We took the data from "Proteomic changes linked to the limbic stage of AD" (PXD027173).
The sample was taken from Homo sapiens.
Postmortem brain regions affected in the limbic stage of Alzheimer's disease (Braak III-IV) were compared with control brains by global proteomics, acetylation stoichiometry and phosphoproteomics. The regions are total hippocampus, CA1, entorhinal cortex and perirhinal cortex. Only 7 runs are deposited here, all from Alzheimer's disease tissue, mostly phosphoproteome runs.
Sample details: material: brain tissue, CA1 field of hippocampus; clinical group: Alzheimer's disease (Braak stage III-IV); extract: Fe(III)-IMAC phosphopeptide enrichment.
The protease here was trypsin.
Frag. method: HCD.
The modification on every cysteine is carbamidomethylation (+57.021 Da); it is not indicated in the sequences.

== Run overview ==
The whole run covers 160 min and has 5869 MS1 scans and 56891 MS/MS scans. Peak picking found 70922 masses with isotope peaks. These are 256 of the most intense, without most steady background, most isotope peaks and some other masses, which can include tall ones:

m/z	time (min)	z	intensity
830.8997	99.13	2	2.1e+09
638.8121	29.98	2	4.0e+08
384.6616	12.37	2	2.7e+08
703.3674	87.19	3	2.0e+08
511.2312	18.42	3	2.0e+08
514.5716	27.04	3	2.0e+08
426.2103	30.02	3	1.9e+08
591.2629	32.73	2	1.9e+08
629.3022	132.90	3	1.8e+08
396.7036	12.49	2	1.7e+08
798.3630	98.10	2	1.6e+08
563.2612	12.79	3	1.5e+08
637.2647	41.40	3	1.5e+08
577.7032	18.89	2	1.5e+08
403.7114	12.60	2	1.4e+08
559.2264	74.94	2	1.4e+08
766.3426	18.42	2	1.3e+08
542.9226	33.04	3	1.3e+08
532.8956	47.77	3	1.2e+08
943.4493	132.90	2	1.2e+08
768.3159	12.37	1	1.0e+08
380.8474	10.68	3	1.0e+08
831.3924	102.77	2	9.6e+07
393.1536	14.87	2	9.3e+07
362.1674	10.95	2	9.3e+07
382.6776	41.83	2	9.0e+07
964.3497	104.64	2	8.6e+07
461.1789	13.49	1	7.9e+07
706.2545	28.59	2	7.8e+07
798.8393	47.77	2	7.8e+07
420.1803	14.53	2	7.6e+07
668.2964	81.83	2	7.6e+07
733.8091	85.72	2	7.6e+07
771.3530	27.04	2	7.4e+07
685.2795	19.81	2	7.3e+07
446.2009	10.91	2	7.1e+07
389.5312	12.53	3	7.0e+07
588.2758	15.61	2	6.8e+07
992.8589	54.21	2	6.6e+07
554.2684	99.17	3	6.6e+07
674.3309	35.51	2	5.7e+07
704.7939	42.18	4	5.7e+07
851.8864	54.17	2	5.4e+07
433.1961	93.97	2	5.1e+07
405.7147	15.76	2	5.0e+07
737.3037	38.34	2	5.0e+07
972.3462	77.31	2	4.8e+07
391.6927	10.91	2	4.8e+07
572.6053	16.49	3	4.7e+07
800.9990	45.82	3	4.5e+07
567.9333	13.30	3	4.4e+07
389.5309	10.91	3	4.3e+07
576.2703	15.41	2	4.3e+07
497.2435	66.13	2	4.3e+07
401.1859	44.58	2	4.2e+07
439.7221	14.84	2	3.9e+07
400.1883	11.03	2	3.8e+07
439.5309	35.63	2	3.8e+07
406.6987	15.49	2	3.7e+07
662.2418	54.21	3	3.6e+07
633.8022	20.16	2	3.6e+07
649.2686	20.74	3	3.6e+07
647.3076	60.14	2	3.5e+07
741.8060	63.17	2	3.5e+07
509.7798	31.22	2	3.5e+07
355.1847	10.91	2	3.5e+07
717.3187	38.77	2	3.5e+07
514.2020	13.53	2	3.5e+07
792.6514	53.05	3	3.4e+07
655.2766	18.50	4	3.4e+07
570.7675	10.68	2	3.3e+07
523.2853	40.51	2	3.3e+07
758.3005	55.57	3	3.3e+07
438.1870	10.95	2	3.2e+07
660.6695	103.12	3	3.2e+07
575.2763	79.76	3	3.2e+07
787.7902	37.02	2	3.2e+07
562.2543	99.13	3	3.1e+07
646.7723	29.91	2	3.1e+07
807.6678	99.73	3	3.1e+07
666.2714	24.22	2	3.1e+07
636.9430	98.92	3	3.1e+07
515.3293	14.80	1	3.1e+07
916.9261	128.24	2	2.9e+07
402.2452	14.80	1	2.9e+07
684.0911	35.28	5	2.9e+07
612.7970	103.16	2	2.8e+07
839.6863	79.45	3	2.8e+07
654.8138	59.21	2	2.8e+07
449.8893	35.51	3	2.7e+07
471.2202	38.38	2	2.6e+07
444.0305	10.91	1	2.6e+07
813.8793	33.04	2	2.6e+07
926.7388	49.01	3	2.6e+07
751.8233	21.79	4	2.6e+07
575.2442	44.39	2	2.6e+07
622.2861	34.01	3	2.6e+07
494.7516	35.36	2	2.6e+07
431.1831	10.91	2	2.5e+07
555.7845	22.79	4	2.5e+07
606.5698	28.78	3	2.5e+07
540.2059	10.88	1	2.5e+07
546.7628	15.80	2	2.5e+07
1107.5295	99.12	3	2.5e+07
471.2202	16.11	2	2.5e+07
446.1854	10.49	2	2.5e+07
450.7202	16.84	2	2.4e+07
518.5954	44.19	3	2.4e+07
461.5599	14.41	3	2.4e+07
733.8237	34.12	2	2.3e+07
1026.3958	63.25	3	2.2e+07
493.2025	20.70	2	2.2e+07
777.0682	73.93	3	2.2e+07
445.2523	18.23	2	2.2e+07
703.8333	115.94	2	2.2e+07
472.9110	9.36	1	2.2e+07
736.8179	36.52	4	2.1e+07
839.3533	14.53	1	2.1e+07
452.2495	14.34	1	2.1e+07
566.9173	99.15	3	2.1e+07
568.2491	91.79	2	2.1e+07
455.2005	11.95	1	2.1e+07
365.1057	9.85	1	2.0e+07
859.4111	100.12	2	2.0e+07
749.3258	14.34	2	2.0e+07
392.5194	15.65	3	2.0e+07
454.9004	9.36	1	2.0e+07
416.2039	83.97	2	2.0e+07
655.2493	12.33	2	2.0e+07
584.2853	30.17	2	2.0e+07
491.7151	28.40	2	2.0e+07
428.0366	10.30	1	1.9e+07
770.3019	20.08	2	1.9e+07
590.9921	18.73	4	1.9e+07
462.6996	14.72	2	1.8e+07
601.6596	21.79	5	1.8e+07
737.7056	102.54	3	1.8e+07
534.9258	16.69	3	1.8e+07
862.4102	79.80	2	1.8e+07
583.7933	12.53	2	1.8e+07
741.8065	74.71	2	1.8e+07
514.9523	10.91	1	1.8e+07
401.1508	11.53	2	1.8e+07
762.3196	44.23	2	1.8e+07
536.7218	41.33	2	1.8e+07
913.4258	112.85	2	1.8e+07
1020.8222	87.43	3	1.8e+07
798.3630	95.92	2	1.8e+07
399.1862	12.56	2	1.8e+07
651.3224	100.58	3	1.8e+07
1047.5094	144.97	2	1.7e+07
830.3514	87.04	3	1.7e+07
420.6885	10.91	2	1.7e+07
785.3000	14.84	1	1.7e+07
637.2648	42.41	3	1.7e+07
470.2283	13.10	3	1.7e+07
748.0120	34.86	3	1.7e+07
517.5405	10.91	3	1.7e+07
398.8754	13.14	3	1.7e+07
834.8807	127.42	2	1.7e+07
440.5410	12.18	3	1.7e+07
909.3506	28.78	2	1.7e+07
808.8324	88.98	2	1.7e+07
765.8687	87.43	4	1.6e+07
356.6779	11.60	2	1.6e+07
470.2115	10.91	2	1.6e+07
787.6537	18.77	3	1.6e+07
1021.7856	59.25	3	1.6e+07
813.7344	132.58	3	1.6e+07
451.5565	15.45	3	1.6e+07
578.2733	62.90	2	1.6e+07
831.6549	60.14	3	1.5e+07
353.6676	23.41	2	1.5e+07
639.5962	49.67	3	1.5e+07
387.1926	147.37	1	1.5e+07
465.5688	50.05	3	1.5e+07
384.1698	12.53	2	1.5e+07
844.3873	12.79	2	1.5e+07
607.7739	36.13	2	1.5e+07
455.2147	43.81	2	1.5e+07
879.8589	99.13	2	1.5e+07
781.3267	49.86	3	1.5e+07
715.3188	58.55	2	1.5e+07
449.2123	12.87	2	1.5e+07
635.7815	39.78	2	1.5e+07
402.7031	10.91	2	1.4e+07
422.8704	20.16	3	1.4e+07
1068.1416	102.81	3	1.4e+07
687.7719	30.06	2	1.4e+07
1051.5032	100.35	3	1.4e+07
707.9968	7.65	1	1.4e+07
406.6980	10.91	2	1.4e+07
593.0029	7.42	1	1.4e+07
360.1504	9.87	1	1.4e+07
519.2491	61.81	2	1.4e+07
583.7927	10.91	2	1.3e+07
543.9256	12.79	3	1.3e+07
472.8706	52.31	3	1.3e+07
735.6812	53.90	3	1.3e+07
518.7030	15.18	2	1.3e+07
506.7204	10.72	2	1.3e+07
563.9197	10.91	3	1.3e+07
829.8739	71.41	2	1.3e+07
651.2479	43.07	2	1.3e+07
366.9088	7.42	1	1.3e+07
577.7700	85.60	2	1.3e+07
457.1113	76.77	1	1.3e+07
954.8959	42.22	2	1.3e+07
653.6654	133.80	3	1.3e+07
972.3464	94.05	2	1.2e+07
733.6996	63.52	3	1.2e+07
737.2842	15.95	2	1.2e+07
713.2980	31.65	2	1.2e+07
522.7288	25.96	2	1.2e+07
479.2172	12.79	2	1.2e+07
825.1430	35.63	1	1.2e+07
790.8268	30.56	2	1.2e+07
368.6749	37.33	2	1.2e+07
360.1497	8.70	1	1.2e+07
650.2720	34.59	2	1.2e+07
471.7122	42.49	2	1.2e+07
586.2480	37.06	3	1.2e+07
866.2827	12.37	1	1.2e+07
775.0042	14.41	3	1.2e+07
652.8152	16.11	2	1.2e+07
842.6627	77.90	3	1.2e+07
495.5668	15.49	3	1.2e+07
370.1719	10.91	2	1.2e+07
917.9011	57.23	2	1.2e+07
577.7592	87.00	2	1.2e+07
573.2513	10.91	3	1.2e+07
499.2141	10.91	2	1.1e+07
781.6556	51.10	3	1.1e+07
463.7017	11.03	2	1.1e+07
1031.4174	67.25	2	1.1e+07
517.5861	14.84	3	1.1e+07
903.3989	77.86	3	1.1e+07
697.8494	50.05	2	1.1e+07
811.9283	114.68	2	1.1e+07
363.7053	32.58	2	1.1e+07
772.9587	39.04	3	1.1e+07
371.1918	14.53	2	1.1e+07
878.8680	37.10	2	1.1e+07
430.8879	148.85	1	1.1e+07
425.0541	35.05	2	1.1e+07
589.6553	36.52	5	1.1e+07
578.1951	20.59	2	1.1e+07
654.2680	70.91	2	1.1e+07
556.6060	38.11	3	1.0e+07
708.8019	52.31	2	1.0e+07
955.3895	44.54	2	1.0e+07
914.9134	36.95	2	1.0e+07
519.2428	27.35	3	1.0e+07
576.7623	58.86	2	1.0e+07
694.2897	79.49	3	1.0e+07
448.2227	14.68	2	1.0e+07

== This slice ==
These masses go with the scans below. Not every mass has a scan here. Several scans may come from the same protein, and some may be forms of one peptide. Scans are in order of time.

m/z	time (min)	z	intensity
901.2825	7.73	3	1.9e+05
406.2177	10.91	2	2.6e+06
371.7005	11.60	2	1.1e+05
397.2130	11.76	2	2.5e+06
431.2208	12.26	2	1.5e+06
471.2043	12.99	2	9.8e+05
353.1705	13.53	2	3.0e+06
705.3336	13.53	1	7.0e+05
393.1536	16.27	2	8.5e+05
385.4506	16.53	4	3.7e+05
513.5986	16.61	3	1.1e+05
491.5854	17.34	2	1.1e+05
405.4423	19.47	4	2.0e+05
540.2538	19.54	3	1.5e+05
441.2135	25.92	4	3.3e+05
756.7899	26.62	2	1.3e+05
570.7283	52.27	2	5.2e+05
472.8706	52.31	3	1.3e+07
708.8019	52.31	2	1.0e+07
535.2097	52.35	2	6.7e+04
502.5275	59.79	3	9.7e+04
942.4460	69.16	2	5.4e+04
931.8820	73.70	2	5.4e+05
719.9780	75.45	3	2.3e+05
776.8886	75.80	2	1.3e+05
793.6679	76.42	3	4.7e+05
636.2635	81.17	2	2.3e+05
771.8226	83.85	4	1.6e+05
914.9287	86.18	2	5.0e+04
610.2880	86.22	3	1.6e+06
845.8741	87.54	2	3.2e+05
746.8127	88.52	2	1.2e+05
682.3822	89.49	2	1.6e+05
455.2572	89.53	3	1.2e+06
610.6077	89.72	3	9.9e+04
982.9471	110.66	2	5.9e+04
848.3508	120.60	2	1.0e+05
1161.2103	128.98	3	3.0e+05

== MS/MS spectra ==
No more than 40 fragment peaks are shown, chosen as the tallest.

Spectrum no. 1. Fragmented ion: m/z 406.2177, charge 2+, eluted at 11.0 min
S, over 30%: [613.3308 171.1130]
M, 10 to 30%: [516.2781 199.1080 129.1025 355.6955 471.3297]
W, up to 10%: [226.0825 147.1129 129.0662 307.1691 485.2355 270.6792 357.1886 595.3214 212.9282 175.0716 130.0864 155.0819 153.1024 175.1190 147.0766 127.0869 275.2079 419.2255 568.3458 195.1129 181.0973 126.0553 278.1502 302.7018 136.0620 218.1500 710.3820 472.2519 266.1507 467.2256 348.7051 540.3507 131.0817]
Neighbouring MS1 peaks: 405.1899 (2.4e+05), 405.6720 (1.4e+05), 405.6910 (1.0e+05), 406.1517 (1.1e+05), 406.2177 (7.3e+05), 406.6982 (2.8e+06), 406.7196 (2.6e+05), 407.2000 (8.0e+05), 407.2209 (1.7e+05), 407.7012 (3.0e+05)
Peak identities: 129.10 (y1-18), 130.09 (y1-17), 147.11 (y1), 171.11 (a2), 181.10 (b2-18), 195.11 (int. PP), 199.11 (b2), 278.15 (b3-18), 307.17 (y6^2+), 355.70 (y7^2+), 419.23 (y4), 467.23 (int. PPSQG), 516.28 (y5), 595.32 (y6-18), 613.33 (y6), 710.38 (y7)
Candidate: TPPPSQGK
Certainty: very strong
Source protein: Myelin basic protein (MBP, P02686)

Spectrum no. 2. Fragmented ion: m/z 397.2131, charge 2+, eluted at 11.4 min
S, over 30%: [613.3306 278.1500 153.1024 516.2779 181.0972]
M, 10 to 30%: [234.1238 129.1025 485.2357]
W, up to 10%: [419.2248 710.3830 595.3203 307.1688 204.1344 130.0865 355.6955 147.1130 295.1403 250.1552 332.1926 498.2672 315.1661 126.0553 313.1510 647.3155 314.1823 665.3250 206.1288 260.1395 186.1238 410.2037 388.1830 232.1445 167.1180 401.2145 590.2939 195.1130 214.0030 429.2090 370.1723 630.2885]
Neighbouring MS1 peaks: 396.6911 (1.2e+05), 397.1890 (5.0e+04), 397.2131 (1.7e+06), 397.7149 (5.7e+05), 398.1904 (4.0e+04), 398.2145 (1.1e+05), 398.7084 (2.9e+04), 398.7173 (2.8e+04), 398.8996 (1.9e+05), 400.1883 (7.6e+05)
Compared with scan 1, this peptide measures about 18.01 Da lighter. The peaks in common include that scan's y1, y4, y5, y6, y6^2+, y7 and y7^2+. Shifted by that mass: that scan's b2 to 181.10.
Peak identities: 129.10 (y1-18), 130.09 (y1-17), 147.11 (y1), 153.10 (a2), 167.12 (int. PP-28), 181.10 (b2), 186.12 (y2-18), 195.11 (int. PP), 204.13 (y2), 250.16 (a3), 260.14 (b3-18), 278.15 (b3), 295.14 (int. PSQ-18), 307.17 (y6^2+), 313.15 (int. PSQ), 314.18 (y3-18), 315.17 (y3-17), 332.19 (y3), 355.70 (y7^2+), 370.17 (int. PSQG), 401.21 (y4-18), 410.20 (int. PPSQ), 419.22 (y4), 498.27 (y5-18), 516.28 (y5), 590.29 (b6), 595.32 (y6-18), 613.33 (y6), 630.29 (b7-17), 647.32 (b7), 710.38 (y7)
Candidate: T[Dehydrated]PPPSQGK
Certainty: strong
Source protein: Myelin basic protein (MBP, P02686)

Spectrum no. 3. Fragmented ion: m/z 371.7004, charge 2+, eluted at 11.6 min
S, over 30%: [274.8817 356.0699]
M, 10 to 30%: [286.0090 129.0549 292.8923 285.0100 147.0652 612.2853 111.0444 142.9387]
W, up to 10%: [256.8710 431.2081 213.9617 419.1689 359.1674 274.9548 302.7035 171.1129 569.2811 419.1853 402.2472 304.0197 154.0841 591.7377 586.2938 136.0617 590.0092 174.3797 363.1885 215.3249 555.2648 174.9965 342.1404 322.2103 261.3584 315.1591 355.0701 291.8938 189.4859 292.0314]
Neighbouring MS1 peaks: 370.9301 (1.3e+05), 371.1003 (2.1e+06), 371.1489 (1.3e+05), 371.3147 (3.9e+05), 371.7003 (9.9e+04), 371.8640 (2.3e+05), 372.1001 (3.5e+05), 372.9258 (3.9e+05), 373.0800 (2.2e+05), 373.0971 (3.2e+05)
Peak identities: none
Candidate: unassigned

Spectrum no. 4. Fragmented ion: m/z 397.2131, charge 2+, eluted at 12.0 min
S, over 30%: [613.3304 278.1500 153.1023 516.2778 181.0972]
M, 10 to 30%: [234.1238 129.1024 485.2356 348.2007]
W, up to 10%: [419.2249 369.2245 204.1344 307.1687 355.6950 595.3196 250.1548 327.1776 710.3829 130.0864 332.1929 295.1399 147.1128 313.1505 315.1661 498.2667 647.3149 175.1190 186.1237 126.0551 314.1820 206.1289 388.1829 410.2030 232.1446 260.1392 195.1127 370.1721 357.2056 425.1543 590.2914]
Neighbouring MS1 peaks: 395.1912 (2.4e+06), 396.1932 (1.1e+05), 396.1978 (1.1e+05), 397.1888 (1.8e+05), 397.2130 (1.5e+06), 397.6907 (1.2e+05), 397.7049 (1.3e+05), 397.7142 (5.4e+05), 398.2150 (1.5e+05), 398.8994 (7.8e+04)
Same precursor as scan 2. Shared peaks include that scan's y2, y3, y4, y5, y6, y6^2+, y7 and y7^2+.
Peak identities: 129.10 (y1-18), 130.09 (y1-17), 147.11 (y1), 153.10 (a2), 181.10 (b2), 186.12 (y2-18), 195.11 (int. PP), 204.13 (y2), 250.15 (a3), 260.14 (b3-18), 278.15 (b3), 295.14 (int. PSQ-18), 307.17 (y6^2+), 313.15 (int. PSQ), 314.18 (y3-18), 315.17 (y3-17), 332.19 (y3), 355.70 (y7^2+), 370.17 (int. PSQG), 410.20 (int. PPSQ), 419.22 (y4), 498.27 (y5-18), 516.28 (y5), 590.29 (b6), 595.32 (y6-18), 613.33 (y6), 647.31 (b7), 710.38 (y7)
Candidate: T[Dehydrated]PPPSQGK
Certainty: strong
Source protein: Myelin basic protein (MBP, P02686)

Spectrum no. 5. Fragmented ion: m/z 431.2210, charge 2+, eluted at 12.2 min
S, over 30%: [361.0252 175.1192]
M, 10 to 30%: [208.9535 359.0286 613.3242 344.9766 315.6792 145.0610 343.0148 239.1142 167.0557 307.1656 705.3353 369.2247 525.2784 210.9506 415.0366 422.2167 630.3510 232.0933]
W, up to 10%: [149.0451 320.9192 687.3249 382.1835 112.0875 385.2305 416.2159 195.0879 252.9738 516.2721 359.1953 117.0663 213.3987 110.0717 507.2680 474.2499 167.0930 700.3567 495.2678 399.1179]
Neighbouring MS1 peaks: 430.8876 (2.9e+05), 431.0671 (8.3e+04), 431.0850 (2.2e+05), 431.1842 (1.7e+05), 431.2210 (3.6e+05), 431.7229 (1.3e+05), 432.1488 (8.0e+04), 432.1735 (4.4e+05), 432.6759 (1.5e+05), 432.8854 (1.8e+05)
Peak identities: 112.09 (imm. R-17), 117.07 (a2), 145.06 (b2), 175.12 (y1), 232.09 (b3), 307.17 (y5-17^2+), 315.68 (y5^2+), 359.20 (y6^2+), 385.23 (y3-17), 422.22 (precursor-18^2+), 516.27 (y4-17), 613.32 (y5-17), 630.35 (y5), 687.32 (b7), 700.36 (y6-17)
Candidate: SGSPMARR
Certainty: strong
Source protein: Myelin basic protein (MBP, P02686)

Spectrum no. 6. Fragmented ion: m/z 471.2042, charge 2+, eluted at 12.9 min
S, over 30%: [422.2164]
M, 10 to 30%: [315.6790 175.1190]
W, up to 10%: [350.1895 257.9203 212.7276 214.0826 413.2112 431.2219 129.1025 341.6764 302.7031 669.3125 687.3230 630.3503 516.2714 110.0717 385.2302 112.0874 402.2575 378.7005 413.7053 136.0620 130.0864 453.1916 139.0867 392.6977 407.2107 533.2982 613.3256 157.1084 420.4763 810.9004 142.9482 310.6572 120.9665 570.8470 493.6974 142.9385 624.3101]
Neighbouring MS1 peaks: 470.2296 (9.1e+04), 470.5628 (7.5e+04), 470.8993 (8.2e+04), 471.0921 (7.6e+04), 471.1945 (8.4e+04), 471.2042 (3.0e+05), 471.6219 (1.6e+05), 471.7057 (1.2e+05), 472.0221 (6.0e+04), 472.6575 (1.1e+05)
Compared with scan 5, the neutral mass is about 79.97 Da heavier. Recurring here: scan 5's y1, y5 and y5^2+.
Peak identities: 112.09 (imm. R-17), 157.11 (y1-18), 175.12 (y1), 214.08 (b3-98), 315.68 (y5^2+), 350.19 (y6-98^2+), 378.70 (y7-98^2+), 385.23 (y3-17), 402.26 (y3), 422.22 (precursor-98^2+), 516.27 (y4-17), 533.30 (y4), 613.33 (y5-17), 630.35 (y5), 669.31 (b7-98)
Candidate: SGS[Phospho]PMARR
Certainty: very strong
Source protein: Myelin basic protein (MBP, P02686)

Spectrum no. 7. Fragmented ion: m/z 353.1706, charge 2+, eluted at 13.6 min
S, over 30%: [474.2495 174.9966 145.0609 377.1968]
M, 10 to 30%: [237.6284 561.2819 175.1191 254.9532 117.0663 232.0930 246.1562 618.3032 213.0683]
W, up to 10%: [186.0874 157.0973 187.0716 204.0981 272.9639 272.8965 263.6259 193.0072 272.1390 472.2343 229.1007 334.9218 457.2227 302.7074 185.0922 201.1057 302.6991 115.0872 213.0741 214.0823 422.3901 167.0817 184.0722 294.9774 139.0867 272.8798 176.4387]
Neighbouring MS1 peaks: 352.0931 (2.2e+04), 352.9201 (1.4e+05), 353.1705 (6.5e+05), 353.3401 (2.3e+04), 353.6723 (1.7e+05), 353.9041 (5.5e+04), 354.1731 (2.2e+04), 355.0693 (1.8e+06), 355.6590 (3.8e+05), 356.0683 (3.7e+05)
Relative to scan 5, the neutral mass is about 156.10 Da lighter. The peaks in common include scan 5's b2, b3 and y1. Shifted by that mass, divided by the ion's charge: scan 5's y5 to 474.25 (y4 here), y5^2+ to 237.63 (y4^2+ here).
Peak identities: 117.07 (a2), 145.06 (b2), 157.10 (int. SP-28), 167.08 (int. SP-18), 175.12 (y1), 185.09 (int. SP), 201.11 (int. PM-28), 204.10 (a3), 214.08 (b3-18), 229.10 (int. PM), 232.09 (b3), 237.63 (y4^2+), 246.16 (y2), 272.14 (y5-18^2+), 377.20 (y3), 457.22 (y4-17), 474.25 (y4), 561.28 (y5), 618.30 (y6)
Candidate: SGSPMAR
Certainty: very strong
Source protein: Myelin basic protein (MBP, P02686)

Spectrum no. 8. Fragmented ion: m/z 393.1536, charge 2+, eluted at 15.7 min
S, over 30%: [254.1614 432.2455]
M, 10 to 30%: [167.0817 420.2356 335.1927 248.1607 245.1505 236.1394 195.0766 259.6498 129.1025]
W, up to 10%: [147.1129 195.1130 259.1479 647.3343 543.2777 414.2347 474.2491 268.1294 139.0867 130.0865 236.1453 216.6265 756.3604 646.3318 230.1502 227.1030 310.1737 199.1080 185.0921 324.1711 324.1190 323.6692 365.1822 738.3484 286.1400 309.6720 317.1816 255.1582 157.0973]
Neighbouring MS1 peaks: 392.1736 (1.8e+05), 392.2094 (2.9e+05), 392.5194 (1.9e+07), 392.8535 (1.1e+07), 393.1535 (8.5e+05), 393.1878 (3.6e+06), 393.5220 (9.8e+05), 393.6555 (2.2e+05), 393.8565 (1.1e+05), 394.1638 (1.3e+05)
Peak identities: 474.25 (y4), 543.28 (y5-98)
Candidate: SGS[Phospho]PMAR
Certainty: moderate
Other candidates: S[Phospho]GSPMAR - very weak
The doubt is over which residue is modified.
Source protein: Myelin basic protein (MBP, P02686)

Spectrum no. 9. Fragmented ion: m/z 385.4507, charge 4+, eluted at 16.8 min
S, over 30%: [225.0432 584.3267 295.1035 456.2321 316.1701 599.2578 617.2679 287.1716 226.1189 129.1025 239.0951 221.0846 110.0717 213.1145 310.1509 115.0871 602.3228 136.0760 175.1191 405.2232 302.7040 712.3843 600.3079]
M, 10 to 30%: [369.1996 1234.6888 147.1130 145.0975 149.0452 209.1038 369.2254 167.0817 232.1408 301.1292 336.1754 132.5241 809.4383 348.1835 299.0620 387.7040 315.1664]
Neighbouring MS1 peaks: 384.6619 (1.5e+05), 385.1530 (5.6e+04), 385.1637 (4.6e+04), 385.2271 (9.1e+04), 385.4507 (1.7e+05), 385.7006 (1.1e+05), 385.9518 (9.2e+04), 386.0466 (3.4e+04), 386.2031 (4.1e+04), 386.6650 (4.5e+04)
Peak identities: 110.07 (imm. H), 136.08 (imm. Y), 145.10 (a2), 175.12 (y1), 232.14 (y2), 310.15 (b3), 348.18 (y6-17^2+), 369.20 (y3), 405.22 (y7^2+), 456.23 (y4), 584.33 (y5), 599.26 (b6-18), 617.27 (b6), 712.38 (y6), 809.44 (y7)
Candidate: TAHYGSLPQKSHGR
Certainty: very strong
Source protein: Myelin basic protein (MBP, P02686)

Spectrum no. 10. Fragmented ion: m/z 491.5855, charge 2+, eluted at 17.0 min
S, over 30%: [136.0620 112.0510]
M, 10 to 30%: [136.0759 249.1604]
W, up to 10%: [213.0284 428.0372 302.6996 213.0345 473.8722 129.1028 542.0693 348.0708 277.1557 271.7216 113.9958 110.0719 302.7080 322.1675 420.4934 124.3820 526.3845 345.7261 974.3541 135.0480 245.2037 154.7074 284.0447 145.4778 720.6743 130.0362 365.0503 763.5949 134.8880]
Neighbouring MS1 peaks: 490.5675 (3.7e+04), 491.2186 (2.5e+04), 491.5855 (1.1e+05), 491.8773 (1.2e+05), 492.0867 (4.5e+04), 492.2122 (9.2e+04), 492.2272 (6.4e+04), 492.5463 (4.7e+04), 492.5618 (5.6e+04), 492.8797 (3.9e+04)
Peak identities: none
Candidate: unassigned

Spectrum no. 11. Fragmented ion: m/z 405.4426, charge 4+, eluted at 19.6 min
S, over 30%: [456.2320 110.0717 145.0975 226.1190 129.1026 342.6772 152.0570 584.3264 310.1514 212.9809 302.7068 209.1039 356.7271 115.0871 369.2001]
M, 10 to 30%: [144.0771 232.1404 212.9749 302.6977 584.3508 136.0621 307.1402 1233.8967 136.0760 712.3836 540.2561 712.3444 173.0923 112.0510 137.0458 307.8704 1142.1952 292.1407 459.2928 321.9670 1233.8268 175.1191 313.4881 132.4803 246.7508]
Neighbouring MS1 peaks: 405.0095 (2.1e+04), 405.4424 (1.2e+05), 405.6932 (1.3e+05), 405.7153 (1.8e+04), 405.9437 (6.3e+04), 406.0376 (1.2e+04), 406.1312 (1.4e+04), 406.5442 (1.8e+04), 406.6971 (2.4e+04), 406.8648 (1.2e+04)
Relative to scan 9, this peptide measures about 79.97 Da heavier. Shared peaks include scan 9's b3, y1, y2, y3, y4, y5 and y6.
Peak identities: 110.07 (imm. H), 136.08 (imm. Y), 145.10 (a2), 173.09 (b2), 175.12 (y1), 209.10 (int. AH), 226.12 (int. PQ), 232.14 (y2), 292.14 (b3-18), 310.15 (b3), 369.20 (y3), 456.23 (y4), 540.26 (precursor^3+), 584.33 (y5), 712.34 (b7-98), 712.38 (y6)
Candidate: TAHYGS[Phospho]LPQKSHGR
Certainty: very strong
Source protein: Myelin basic protein (MBP, P02686)

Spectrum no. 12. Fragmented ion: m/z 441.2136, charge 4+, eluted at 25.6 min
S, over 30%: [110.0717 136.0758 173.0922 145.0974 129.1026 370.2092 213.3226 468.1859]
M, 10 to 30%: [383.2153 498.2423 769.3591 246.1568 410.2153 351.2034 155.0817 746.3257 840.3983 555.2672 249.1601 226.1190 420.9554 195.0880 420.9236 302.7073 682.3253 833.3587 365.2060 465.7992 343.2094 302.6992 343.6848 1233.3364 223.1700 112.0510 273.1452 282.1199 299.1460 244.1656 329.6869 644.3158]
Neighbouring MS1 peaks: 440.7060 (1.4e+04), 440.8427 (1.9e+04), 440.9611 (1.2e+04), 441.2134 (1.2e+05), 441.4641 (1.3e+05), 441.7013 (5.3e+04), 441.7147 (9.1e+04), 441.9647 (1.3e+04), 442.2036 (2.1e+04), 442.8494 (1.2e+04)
Peak identities: 110.07 (imm. H), 136.08 (imm. Y), 195.09 (b2), 246.16 (y2), 282.12 (b3), 343.68 (b6^2+), 365.21 (y3-18), 383.22 (y3), 410.22 (b4), 498.24 (y4), 555.27 (b5-18), 682.33 (y6-64), 746.33 (y6), 769.36 (y7-64), 833.36 (y7), 840.40 (y8-64)
Candidate: HGSKYLATASTM[Oxidation]DHAR
Certainty: very strong
Source protein: Myelin basic protein (MBP, P02686)

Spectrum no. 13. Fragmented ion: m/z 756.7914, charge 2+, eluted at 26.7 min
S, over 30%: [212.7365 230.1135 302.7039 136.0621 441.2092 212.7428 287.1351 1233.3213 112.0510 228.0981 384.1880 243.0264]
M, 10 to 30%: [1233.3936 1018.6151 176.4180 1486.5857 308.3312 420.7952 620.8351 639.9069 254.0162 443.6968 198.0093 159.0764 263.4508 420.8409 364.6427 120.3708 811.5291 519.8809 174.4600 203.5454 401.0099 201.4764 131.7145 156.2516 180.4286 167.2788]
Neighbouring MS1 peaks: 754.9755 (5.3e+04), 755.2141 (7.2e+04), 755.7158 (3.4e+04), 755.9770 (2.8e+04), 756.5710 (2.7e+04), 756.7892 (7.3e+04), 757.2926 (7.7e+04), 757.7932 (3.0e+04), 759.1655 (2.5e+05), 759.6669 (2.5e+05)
Peak identities: 159.08 (b2), 228.10 (b3-18), 230.11 (y2), 287.14 (y3), 384.19 (y4), 441.21 (y5)
Candidate: SASYS[Phospho]SGHSQGPGPN
Certainty: weak
Other candidates: SASYSS[Phospho]GHSQGPGPN - very weak; SAS[Phospho]YSSGHSQGPGPN - very weak; SASYSSGHS[Phospho]QGPGPN - very weak
The doubt is over which residue is modified.
Source protein: Apelin receptor (APLNR, P35414)

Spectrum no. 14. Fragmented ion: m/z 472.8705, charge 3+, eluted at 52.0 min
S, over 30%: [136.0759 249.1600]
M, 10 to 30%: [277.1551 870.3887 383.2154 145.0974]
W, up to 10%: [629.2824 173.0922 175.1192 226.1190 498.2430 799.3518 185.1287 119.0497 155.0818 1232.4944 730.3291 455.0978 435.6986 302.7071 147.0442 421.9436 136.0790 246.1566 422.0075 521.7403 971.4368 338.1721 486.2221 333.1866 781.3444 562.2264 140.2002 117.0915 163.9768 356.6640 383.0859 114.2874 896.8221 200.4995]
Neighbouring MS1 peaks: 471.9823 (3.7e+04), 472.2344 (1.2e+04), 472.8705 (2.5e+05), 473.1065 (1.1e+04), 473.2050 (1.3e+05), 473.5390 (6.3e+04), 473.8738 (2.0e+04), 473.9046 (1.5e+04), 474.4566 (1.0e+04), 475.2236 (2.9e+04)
Against scan 12, this peptide measures about 345.24 Da lighter. Recurring here: scan 12's y2, y3 and y4.
Peak identities: 136.08 (imm. Y), 145.10 (int. AT-28), 155.08 (int. AT-18), 173.09 (int. AT), 175.12 (y1), 185.13 (int. LA), 246.16 (y2), 249.16 (a2), 277.16 (b2), 356.66 (y6-18^2+), 383.22 (y3), 435.70 (y8-98^2+), 486.22 (y9-98^2+), 498.24 (y4), 521.74 (y10-98^2+), 629.28 (y5), 730.33 (y6), 799.35 (y7-98), 870.39 (y8-98), 971.44 (y9-98)
Candidate: YLATAS[Phospho]TMDHAR
Certainty: strong
Other candidates: YLATAST[Phospho]MDHAR - very weak
The doubt is over which residue is modified.
Source protein: Myelin basic protein (MBP, P02686)

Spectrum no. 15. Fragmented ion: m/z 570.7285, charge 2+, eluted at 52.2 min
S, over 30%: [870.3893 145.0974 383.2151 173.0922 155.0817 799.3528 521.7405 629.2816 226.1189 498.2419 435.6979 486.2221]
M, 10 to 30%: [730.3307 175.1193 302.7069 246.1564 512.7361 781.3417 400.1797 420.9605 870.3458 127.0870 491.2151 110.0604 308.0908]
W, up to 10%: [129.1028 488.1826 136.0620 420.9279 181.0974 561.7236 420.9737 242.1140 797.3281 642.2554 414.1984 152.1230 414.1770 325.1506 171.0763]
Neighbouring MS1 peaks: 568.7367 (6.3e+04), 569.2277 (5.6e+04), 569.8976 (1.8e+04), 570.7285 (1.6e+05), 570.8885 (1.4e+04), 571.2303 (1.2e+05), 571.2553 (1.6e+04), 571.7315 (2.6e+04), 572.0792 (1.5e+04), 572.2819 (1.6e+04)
Compared with scan 14, this peptide measures about 276.15 Da lighter. Shared peaks include scan 14's y1, y2, y3, y4, y5 and y6.
Peak identities: 145.10 (a2), 155.08 (b2-18), 173.09 (b2), 175.12 (y1), 226.12 (b3-18), 246.16 (y2), 383.22 (y3), 400.18 (y7-98^2+), 414.20 (b5-98), 435.70 (y8-98^2+), 486.22 (y9-98^2+), 498.24 (y4), 521.74 (precursor-98^2+), 561.72 (precursor-18^2+), 629.28 (y5), 730.33 (y6), 797.33 (b8-98), 799.35 (y7-98), 870.39 (y8-98)
Candidate: ATAS[Phospho]TMDHAR
Certainty: very strong
Source protein: Myelin basic protein (MBP, P02686)

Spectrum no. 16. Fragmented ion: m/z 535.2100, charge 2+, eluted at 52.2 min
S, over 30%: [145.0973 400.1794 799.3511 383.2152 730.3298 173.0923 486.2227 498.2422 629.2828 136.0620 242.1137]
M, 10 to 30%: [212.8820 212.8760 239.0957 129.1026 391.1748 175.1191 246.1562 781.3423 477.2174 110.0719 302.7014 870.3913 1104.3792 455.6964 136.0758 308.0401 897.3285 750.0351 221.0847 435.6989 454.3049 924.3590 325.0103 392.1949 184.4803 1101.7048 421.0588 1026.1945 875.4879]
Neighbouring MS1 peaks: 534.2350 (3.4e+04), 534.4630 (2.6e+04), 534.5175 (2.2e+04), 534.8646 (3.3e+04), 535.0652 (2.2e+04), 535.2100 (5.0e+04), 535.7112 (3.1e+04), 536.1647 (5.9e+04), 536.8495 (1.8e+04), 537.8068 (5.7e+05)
Compared with scan 15, this peptide measures about 71.04 Da lighter. Shared peaks include scan 15's y1, y2, y3, y4, y5 and y6.
Peak identities: 110.07 (imm. H), 145.10 (a2), 173.09 (b2), 175.12 (y1), 242.11 (b3-98), 246.16 (y2), 383.22 (y3), 400.18 (y7-98^2+), 435.70 (y8-98^2+), 486.22 (precursor-98^2+), 498.24 (y4), 629.28 (y5), 730.33 (y6), 799.35 (y7-98), 870.39 (y8-98), 897.33 (y7)
Candidate: TAS[Phospho]TMDHAR
Certainty: very strong
Source protein: Myelin basic protein (MBP, P02686)

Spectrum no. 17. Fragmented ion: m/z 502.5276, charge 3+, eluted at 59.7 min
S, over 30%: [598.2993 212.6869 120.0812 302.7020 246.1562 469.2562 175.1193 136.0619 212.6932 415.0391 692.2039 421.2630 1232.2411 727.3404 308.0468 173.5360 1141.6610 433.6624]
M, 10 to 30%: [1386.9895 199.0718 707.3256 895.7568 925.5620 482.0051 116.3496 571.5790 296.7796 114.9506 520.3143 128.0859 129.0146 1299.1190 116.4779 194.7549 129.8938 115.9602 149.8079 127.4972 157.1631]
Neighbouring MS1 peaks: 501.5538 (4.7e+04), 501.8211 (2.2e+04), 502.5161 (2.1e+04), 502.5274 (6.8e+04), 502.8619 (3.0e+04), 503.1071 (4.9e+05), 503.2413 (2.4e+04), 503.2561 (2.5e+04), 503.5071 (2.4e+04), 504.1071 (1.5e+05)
Peak identities: 120.08 (imm. F), 175.12 (y1), 469.26 (y3), 598.30 (y4), 692.20 (b6), 727.34 (y5)
Candidate: S[Phospho]HSANDSEEFFR
Certainty: moderate
Other candidates: SHS[Phospho]ANDSEEFFR - very weak
The doubt is over which residue is modified.
Source protein: Uncharacterized protein KIAA0930 (KIAA0930, Q6ICG6)

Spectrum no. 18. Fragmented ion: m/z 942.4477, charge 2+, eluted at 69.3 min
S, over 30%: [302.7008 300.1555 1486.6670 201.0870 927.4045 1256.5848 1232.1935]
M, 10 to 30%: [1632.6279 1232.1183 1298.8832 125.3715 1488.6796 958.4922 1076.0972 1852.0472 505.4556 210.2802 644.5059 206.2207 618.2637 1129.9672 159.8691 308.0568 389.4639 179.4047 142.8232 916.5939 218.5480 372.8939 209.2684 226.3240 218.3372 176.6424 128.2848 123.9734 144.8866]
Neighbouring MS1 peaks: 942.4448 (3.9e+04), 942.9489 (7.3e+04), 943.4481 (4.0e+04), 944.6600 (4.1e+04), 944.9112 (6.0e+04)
Peak identities: 201.09 (b2), 300.16 (b3), 927.40 (y7)
Candidate: AEVVETTQVYTEEETR
Certainty: weak
Source protein: Plectin (PLEC, Q15149), if the peptide is right

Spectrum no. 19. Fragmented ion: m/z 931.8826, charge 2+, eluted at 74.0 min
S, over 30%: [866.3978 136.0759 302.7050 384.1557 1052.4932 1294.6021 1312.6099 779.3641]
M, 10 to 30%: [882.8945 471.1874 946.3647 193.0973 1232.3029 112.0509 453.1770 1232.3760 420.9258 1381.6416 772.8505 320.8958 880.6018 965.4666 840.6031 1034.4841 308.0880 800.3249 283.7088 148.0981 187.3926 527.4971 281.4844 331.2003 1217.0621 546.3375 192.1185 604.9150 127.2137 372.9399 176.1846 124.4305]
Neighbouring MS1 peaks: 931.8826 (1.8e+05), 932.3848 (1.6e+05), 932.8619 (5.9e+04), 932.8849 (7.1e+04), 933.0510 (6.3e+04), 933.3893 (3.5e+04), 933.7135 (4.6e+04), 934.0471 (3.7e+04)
Peak identities: 136.08 (imm. Y), 193.10 (a2), 384.16 (b3), 453.18 (b4-98), 772.85 (y16-98^2+), 779.36 (y9), 800.32 (b7-98), 866.40 (y10), 882.89 (precursor-98^2+), 965.47 (y11), 1034.48 (y12-18), 1052.49 (y12), 1294.60 (y14-18), 1312.61 (y14), 1381.64 (y15-98)
Candidate: GYYS[Phospho]PYSVSGSGSTAGSR
Certainty: weak
Other candidates: GYYSPYS[Phospho]VSGSGSTAGSR - weak
The doubt is over which residue is modified.
Source protein: Plectin (PLEC, Q15149)

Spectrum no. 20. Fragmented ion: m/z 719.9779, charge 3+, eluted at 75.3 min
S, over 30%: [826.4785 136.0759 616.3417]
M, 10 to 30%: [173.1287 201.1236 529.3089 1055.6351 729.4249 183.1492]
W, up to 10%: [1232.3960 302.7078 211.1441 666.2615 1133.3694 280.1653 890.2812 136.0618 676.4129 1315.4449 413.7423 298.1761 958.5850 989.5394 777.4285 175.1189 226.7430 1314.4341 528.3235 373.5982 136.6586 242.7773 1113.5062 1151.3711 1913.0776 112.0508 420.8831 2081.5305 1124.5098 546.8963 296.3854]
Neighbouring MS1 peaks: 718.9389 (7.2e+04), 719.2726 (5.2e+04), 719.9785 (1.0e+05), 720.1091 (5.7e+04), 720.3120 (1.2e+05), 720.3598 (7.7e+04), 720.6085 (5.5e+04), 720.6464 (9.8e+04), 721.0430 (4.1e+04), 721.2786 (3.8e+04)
Peak identities: 136.08 (imm. Y), 173.13 (int. IS-28), 175.12 (y1), 183.15 (int. PI-28), 201.12 (int. IS), 211.14 (int. PI), 280.17 (int. PIS-18), 298.18 (int. PIS), 413.74 (y8^2+), 529.31 (y5), 616.34 (y6), 666.26 (b6-98), 729.42 (y7), 826.48 (y8), 890.28 (b8-18), 989.54 (y9), 1151.37 (b11-18), 1314.43 (b12-18), 1315.44 (b12-18 iso1)
Candidate: SRSS[Phospho]S[Phospho]VGSSSSYPISPAVSR
Certainty: very weak
Other candidates: SRS[Phospho]SS[Phospho]VGSSSSYPISPAVSR - very weak; SRS[Phospho]S[Phospho]SVGSSSSYPISPAVSR - very weak; S[Phospho]RSSS[Phospho]VGSSSSYPISPAVSR - very weak
The doubt is over which residue is modified.
Source protein: Plectin (PLEC, Q15149), if the peptide is right

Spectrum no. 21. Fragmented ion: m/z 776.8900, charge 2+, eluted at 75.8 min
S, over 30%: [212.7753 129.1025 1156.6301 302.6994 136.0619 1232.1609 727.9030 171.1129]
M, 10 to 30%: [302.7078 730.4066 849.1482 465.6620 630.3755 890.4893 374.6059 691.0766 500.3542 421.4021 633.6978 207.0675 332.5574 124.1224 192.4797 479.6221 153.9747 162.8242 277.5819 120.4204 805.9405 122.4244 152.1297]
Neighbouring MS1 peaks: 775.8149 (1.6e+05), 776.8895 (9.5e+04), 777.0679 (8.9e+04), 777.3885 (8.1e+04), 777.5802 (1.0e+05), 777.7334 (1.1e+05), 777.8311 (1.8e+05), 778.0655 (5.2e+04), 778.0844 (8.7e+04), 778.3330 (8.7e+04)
Peak identities: 500.35 (y4), 727.90 (precursor-98^2+), 1156.63 (y10)
Candidate: KTS[Phospho]GNQDEILVIR
Certainty: weak
Other candidates: KT[Phospho]SGNQDEILVIR - very weak
The doubt is over which residue is modified.
Source protein: Dynamin-1 (DNM1, Q05193), if the peptide is right

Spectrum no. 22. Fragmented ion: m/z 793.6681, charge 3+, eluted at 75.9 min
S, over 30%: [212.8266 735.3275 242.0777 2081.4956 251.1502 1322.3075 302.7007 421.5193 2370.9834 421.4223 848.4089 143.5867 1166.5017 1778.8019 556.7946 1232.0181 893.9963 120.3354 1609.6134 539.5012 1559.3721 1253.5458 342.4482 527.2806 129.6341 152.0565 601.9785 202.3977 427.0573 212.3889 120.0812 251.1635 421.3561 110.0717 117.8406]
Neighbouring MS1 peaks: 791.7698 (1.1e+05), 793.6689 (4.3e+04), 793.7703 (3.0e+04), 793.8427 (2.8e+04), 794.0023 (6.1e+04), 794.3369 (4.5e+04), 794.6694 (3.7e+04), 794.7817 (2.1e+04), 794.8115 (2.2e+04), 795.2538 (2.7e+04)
Peak identities: 110.07 (imm. H), 242.08 (b3-18), 735.33 (y7), 848.41 (y8), 1166.50 (y11), 1253.55 (y12)
Candidate: GSDPGTS[Phospho]PPHLSTCGLGTGEESR
Certainty: weak
Other candidates: GS[Phospho]DPGTSPPHLSTCGLGTGEESR - very weak; GSDPGT[Phospho]SPPHLSTCGLGTGEESR - very weak
The doubt is over which residue is modified.
Source protein: Serine/threonine-protein kinase WNK2 (WNK2, Q9Y3S1), if the peptide is right

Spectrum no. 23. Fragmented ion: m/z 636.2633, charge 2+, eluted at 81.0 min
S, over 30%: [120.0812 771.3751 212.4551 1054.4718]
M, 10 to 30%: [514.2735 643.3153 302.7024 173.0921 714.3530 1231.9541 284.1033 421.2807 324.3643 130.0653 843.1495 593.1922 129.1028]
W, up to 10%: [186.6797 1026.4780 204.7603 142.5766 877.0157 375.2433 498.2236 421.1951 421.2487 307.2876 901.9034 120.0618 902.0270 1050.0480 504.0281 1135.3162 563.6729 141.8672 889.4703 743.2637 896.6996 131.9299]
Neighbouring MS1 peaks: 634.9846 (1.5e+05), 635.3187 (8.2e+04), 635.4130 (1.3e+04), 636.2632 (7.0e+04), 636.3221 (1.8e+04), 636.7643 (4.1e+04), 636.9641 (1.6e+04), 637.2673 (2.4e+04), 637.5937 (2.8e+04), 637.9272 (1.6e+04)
Peak identities: 120.08 (imm. F), 173.09 (y2), 514.27 (y5), 643.32 (y6), 714.35 (y7), 771.38 (y8), 1026.48 (y10-98)
Candidate: FS[Phospho]WGAEGQRPG
Certainty: very strong
Source protein: Myelin basic protein (MBP, P02686)

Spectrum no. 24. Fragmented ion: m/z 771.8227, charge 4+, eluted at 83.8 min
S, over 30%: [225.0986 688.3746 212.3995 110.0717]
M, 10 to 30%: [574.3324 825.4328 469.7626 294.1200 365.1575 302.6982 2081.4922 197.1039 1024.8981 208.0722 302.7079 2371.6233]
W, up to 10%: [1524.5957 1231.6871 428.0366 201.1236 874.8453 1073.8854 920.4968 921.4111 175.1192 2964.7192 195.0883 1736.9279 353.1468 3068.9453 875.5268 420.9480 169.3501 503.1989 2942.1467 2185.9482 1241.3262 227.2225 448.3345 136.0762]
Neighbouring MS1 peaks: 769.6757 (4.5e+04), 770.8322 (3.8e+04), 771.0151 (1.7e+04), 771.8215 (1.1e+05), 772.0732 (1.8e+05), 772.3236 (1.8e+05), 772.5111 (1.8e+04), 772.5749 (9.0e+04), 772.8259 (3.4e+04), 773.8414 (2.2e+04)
Peak identities: 110.07 (imm. H), 175.12 (y1), 197.10 (a2), 225.10 (b2), 294.12 (b3-98), 365.16 (b4-98), 469.76 (y8^2+), 574.33 (y5), 688.37 (y6), 825.43 (y7), 874.85 (b15-98^2+), 1024.90 (b19-98^2+), 1073.89 (b19^2+)
Candidate: SHS[Phospho]ANDSEEFFREDDGGADLHNATNLR
Certainty: moderate
Other candidates: SHSANDS[Phospho]EEFFREDDGGADLHNATNLR - very weak
The doubt is over which residue is modified.
Source protein: Uncharacterized protein KIAA0930 (KIAA0930, Q6ICG6)

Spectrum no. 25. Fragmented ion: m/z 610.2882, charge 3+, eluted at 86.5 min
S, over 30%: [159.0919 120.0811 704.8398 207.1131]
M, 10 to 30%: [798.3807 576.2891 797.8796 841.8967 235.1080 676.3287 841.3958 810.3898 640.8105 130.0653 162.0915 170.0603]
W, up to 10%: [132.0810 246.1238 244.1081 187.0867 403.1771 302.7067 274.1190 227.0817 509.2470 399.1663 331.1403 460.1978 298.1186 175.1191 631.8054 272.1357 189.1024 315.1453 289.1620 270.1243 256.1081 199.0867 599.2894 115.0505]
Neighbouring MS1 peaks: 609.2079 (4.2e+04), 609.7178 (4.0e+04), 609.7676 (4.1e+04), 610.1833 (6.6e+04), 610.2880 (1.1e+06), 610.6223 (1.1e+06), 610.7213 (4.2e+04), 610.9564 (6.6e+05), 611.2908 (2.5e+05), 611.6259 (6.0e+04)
Peak identities: 115.05 (int. GG), 120.08 (imm. F), 159.09 (imm. W), 175.12 (y1), 207.11 (a2), 235.11 (b2), 244.11 (int. WG), 246.12 (int. SW-28), 256.11 (int. SW-18), 272.14 (y3-17), 274.12 (int. SW), 289.16 (y3), 315.15 (int. WGA), 331.14 (int. SWG), 403.18 (b3-18), 460.20 (b4-18), 509.25 (y5), 576.29 (y11^2+), 631.81 (y12-18^2+), 640.81 (y12^2+), 676.33 (y13^2+), 704.84 (y14^2+), 797.88 (y15^2+), 798.38 (y15^2+ iso1), 810.39 (y8), 841.40 (y16^2+), 841.90 (y16^2+ iso1)
Candidate: FSWGAEGQRPGFGYGGR
Certainty: very strong
Source protein: Myelin basic protein (MBP, P02686)

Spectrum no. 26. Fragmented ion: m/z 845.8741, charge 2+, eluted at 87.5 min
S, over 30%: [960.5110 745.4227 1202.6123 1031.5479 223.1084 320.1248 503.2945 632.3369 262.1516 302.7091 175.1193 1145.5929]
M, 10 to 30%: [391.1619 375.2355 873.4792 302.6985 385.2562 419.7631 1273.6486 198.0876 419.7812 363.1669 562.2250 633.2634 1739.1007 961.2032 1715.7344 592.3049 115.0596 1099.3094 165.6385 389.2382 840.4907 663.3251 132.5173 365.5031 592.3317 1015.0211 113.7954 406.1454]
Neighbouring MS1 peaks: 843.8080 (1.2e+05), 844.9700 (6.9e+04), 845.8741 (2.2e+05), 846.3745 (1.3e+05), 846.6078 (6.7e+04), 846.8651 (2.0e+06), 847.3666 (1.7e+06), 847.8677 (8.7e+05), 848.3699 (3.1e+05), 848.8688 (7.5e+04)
Peak identities: 175.12 (y1), 262.15 (y2), 320.12 (b3-98), 375.24 (y3), 391.16 (b4-98), 503.29 (y4), 562.23 (b6-98), 632.34 (y5), 633.26 (b7-98), 745.42 (y6), 873.48 (y7), 960.51 (y8), 1031.55 (y9), 1145.59 (y10), 1202.61 (y11), 1273.65 (y12)
Candidate: S[Phospho]YSAGNASQLEQLSR
Certainty: weak
Other candidates: SYS[Phospho]AGNASQLEQLSR - weak
The doubt is over which residue is modified.
Source protein: KN motif and ankyrin repeat domain-containing protein 1 (KANK1, Q14678)

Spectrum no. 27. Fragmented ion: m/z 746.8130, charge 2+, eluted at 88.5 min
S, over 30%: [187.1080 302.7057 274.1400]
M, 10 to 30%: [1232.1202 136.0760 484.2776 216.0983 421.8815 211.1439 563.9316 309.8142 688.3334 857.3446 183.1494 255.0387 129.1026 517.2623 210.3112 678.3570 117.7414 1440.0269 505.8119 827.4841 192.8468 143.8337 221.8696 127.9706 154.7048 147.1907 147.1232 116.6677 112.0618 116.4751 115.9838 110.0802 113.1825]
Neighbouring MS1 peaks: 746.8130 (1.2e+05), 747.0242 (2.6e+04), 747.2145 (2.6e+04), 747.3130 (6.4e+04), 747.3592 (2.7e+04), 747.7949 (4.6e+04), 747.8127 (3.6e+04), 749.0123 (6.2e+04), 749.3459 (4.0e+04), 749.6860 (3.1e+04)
Peak identities: 136.08 (imm. Y), 187.11 (y2), 274.14 (y3), 484.28 (y5)
Candidate: SSSVGSSSS[Phospho]YPISPA
Certainty: very weak
Other candidates: SSSVGS[Phospho]SSSYPISPA - very weak; SSSVGSS[Phospho]SSYPISPA - very weak; SSSVGSSS[Phospho]SYPISPA - very weak
The doubt is over which residue is modified.
Source protein: Plectin (PLEC, Q15149), if the peptide is right

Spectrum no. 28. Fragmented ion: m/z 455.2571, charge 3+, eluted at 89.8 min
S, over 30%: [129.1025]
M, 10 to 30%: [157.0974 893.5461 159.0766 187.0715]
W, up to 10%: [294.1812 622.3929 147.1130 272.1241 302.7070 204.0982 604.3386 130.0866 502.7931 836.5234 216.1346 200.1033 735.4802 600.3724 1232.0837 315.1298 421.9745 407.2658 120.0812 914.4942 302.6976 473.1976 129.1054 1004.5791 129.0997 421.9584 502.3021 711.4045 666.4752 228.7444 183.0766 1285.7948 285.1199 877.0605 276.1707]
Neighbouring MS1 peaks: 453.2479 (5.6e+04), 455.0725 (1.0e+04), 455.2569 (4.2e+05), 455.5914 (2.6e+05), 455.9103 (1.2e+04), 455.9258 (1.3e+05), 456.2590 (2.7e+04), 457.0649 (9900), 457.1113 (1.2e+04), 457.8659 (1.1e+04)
Peak identities: 120.08 (imm. F), 129.10 (a2), 130.09 (y1-17), 147.11 (y1), 157.10 (b2), 159.08 (int. GT), 187.07 (int. DA), 200.10 (int. AQ), 216.13 (int. SK), 272.12 (b3), 276.17 (y2-18), 294.18 (y2), 302.70 (y5-18^2+), 315.13 (int. DAQ), 407.27 (y3), 502.30 (y9-18^2+), 502.79 (y9-17^2+), 604.34 (y11^2+), 622.39 (y5), 735.48 (y6), 836.52 (y7), 893.55 (y8), 1004.58 (y9-17)
Candidate: GVDAQGTLSKIFK
Certainty: very strong
Source protein: Myelin basic protein (MBP, P02686)

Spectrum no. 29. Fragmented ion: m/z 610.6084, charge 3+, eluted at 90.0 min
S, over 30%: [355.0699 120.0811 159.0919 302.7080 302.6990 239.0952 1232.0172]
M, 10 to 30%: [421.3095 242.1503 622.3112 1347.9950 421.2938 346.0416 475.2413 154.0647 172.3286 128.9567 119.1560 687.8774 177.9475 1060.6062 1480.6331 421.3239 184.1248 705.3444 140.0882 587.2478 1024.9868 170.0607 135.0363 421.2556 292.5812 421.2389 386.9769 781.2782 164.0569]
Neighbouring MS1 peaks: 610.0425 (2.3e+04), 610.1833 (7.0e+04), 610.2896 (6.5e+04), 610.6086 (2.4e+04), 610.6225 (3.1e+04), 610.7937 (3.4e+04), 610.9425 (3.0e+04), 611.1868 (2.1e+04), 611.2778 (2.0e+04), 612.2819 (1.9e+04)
Peak identities: 120.08 (imm. F), 242.15 (b2), 475.24 (y3), 622.31 (y4)
Candidate: IQS[Phospho]PTEETEIFYHR
Certainty: weak
Source protein: Sideroflexin-4 (SFXN4, Q6P4A7), if the peptide is right

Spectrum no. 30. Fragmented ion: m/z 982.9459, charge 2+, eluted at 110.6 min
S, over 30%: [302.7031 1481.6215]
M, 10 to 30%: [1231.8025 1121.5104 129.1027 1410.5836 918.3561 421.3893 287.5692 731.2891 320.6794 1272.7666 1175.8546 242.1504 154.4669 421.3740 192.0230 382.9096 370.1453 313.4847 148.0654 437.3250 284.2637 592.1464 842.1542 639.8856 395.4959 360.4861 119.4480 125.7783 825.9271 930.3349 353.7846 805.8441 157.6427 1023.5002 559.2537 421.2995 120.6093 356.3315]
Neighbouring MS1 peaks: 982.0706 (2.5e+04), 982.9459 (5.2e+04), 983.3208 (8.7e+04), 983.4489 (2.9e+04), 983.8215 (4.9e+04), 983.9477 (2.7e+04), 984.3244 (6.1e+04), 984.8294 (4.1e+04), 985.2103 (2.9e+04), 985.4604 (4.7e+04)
Peak identities: 129.10 (y1-18), 242.15 (b2), 1121.51 (y9), 1410.58 (y11), 1481.62 (y12)
Candidate: QLELACETQEEVDSWK
Certainty: moderate
Source protein: Dynamin-1 (DNM1, Q05193), if the peptide is right

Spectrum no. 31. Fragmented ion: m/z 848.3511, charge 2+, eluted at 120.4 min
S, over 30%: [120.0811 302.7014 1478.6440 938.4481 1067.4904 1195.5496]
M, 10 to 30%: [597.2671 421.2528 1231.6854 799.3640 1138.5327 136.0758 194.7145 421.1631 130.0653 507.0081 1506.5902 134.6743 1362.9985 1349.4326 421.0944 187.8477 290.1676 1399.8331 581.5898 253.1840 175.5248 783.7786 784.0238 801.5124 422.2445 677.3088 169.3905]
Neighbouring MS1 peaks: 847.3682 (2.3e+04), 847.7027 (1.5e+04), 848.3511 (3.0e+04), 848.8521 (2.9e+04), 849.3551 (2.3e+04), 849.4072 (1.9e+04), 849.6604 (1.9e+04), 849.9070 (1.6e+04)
Against scan 23, the neutral mass is about 424.18 Da heavier. Shifted by that mass: scan 23's y2 to 597.27 (y6 here), y5 to 938.45 (y9 here), y6 to 1067.49 (y10 here), y7 to 1138.53 (y11 here), y8 to 1195.55 (y12 here).
Peak identities: 120.08 (imm. F), 136.08 (imm. Y), 597.27 (y6), 799.36 (precursor-98^2+), 938.45 (y9), 1067.49 (y10), 1138.53 (y11), 1195.55 (y12)
Candidate: FS[Phospho]WGAEGQRPGFGYG
Certainty: strong
Source protein: Myelin basic protein (MBP, P02686)

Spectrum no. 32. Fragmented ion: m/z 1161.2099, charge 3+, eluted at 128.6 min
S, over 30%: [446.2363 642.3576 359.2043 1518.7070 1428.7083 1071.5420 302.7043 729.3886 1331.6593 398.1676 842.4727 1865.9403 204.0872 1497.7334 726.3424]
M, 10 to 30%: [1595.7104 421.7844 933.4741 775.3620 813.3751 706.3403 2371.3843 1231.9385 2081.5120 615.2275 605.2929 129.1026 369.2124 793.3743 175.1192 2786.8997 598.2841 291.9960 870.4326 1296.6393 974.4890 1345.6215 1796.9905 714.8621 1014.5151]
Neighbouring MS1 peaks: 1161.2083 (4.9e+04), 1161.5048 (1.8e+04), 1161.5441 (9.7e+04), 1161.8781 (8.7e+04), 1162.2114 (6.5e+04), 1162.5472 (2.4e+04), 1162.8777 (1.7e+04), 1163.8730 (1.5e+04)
Peak identities: 175.12 (y1), 359.20 (y3), 369.21 (int. PTAV), 398.17 (int. PGQD), 446.24 (y4), 598.28 (int. PGQDSL), 605.29 (b6), 642.36 (y6), 706.34 (b7), 714.86 (y14^2+), 729.39 (y7), 775.36 (b8-18), 793.37 (b8), 842.47 (y8), 933.47 (y19-98^2+), 1014.52 (y10), 1071.54 (y11), 1331.66 (y13), 1428.71 (y14), 1497.73 (y15-98), 1518.71 (b15), 1595.71 (y15), 1865.94 (y19-98)
Candidate: SSPGLYTSPGQDSLQPTAVS[Phospho]PPYGGDISPVSPSR
Certainty: strong
Source protein: Synaptopodin (SYNPO, Q8N3V7)

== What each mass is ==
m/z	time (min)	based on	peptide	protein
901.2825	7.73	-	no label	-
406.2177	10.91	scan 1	TPPPSQGK	MBP
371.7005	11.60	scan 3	no label	-
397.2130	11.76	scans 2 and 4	T[Dehydrated]PPPSQGK	MBP
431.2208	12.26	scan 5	SGSPMARR	MBP
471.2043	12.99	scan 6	SGS[Phospho]PMARR	MBP
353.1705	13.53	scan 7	SGSPMAR	MBP
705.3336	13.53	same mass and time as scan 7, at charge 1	SGSPMAR	MBP
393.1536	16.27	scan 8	SGS[Phospho]PMAR (site uncertain)	MBP
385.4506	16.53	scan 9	TAHYGSLPQKSHGR	MBP
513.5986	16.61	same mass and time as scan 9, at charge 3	TAHYGSLPQKSHGR	MBP
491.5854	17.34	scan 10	no label	-
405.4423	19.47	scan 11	TAHYGS[Phospho]LPQKSHGR	MBP
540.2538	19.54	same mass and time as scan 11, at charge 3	TAHYGS[Phospho]LPQKSHGR	MBP
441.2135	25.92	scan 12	HGSKYLATASTM[Oxidation]DHAR	MBP
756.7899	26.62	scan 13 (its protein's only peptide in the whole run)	SASYS[Phospho]SGHSQGPGPN (site uncertain)	APLNR (rests on one peptide)
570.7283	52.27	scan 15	ATAS[Phospho]TMDHAR	MBP
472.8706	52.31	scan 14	YLATAS[Phospho]TMDHAR (site uncertain)	MBP
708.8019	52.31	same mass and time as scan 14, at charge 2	YLATAS[Phospho]TMDHAR (site uncertain)	MBP
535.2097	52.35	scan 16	TAS[Phospho]TMDHAR	MBP
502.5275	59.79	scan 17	S[Phospho]HSANDSEEFFR (site uncertain)	KIAA0930
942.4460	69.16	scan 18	AEVVETTQVYTEEETR (uncertain)	PLEC, if the peptide is right
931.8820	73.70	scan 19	GYYS[Phospho]PYSVSGSGSTAGSR (site uncertain)	PLEC
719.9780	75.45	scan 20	SRSS[Phospho]S[Phospho]VGSSSSYPISPAVSR (only a guess)	PLEC, if the peptide is right
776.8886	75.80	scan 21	KTS[Phospho]GNQDEILVIR (uncertain)	DNM1, if the peptide is right
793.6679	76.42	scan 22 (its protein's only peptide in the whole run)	GSDPGTS[Phospho]PPHLSTCGLGTGEESR (only a guess)	WNK2, if the peptide is right (rests on one peptide)
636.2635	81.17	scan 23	FS[Phospho]WGAEGQRPG	MBP
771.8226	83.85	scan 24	SHS[Phospho]ANDSEEFFREDDGGADLHNATNLR (site uncertain)	KIAA0930
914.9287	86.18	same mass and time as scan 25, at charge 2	FSWGAEGQRPGFGYGGR	MBP
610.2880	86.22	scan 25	FSWGAEGQRPGFGYGGR	MBP
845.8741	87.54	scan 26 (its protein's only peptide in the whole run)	S[Phospho]YSAGNASQLEQLSR (site uncertain)	KANK1 (rests on one peptide)
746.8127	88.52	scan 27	SSSVGSSSS[Phospho]YPISPA (only a guess)	PLEC, if the peptide is right
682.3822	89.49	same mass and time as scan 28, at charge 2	GVDAQGTLSKIFK	MBP
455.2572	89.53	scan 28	GVDAQGTLSKIFK	MBP
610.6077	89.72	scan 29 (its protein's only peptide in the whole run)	IQS[Phospho]PTEETEIFYHR (uncertain)	SFXN4, if the peptide is right (rests on one peptide)
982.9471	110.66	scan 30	QLELACETQEEVDSWK (uncertain)	DNM1, if the peptide is right
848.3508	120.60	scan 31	FS[Phospho]WGAEGQRPGFGYG	MBP
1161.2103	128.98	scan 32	SSPGLYTSPGQDSLQPTAVS[Phospho]PPYGGDISPVSPSR	SYNPO

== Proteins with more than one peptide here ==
- Scans 1, 2, 4, 5, 6, 7, 8, 9, 11, 12, 14, 15, 16, 23, 25, 28 and 31: 12 peptides of Myelin basic protein (MBP, P02686). These scans cover residues 144-159, 200-213, 232-239, 248-264, 277-289 and 297-304 of its 304 residues.
- Scans 17 and 24: 2 peptides of Uncharacterized protein KIAA0930 (KIAA0930, Q6ICG6). These scans cover residues 322-348 of its 404 residues.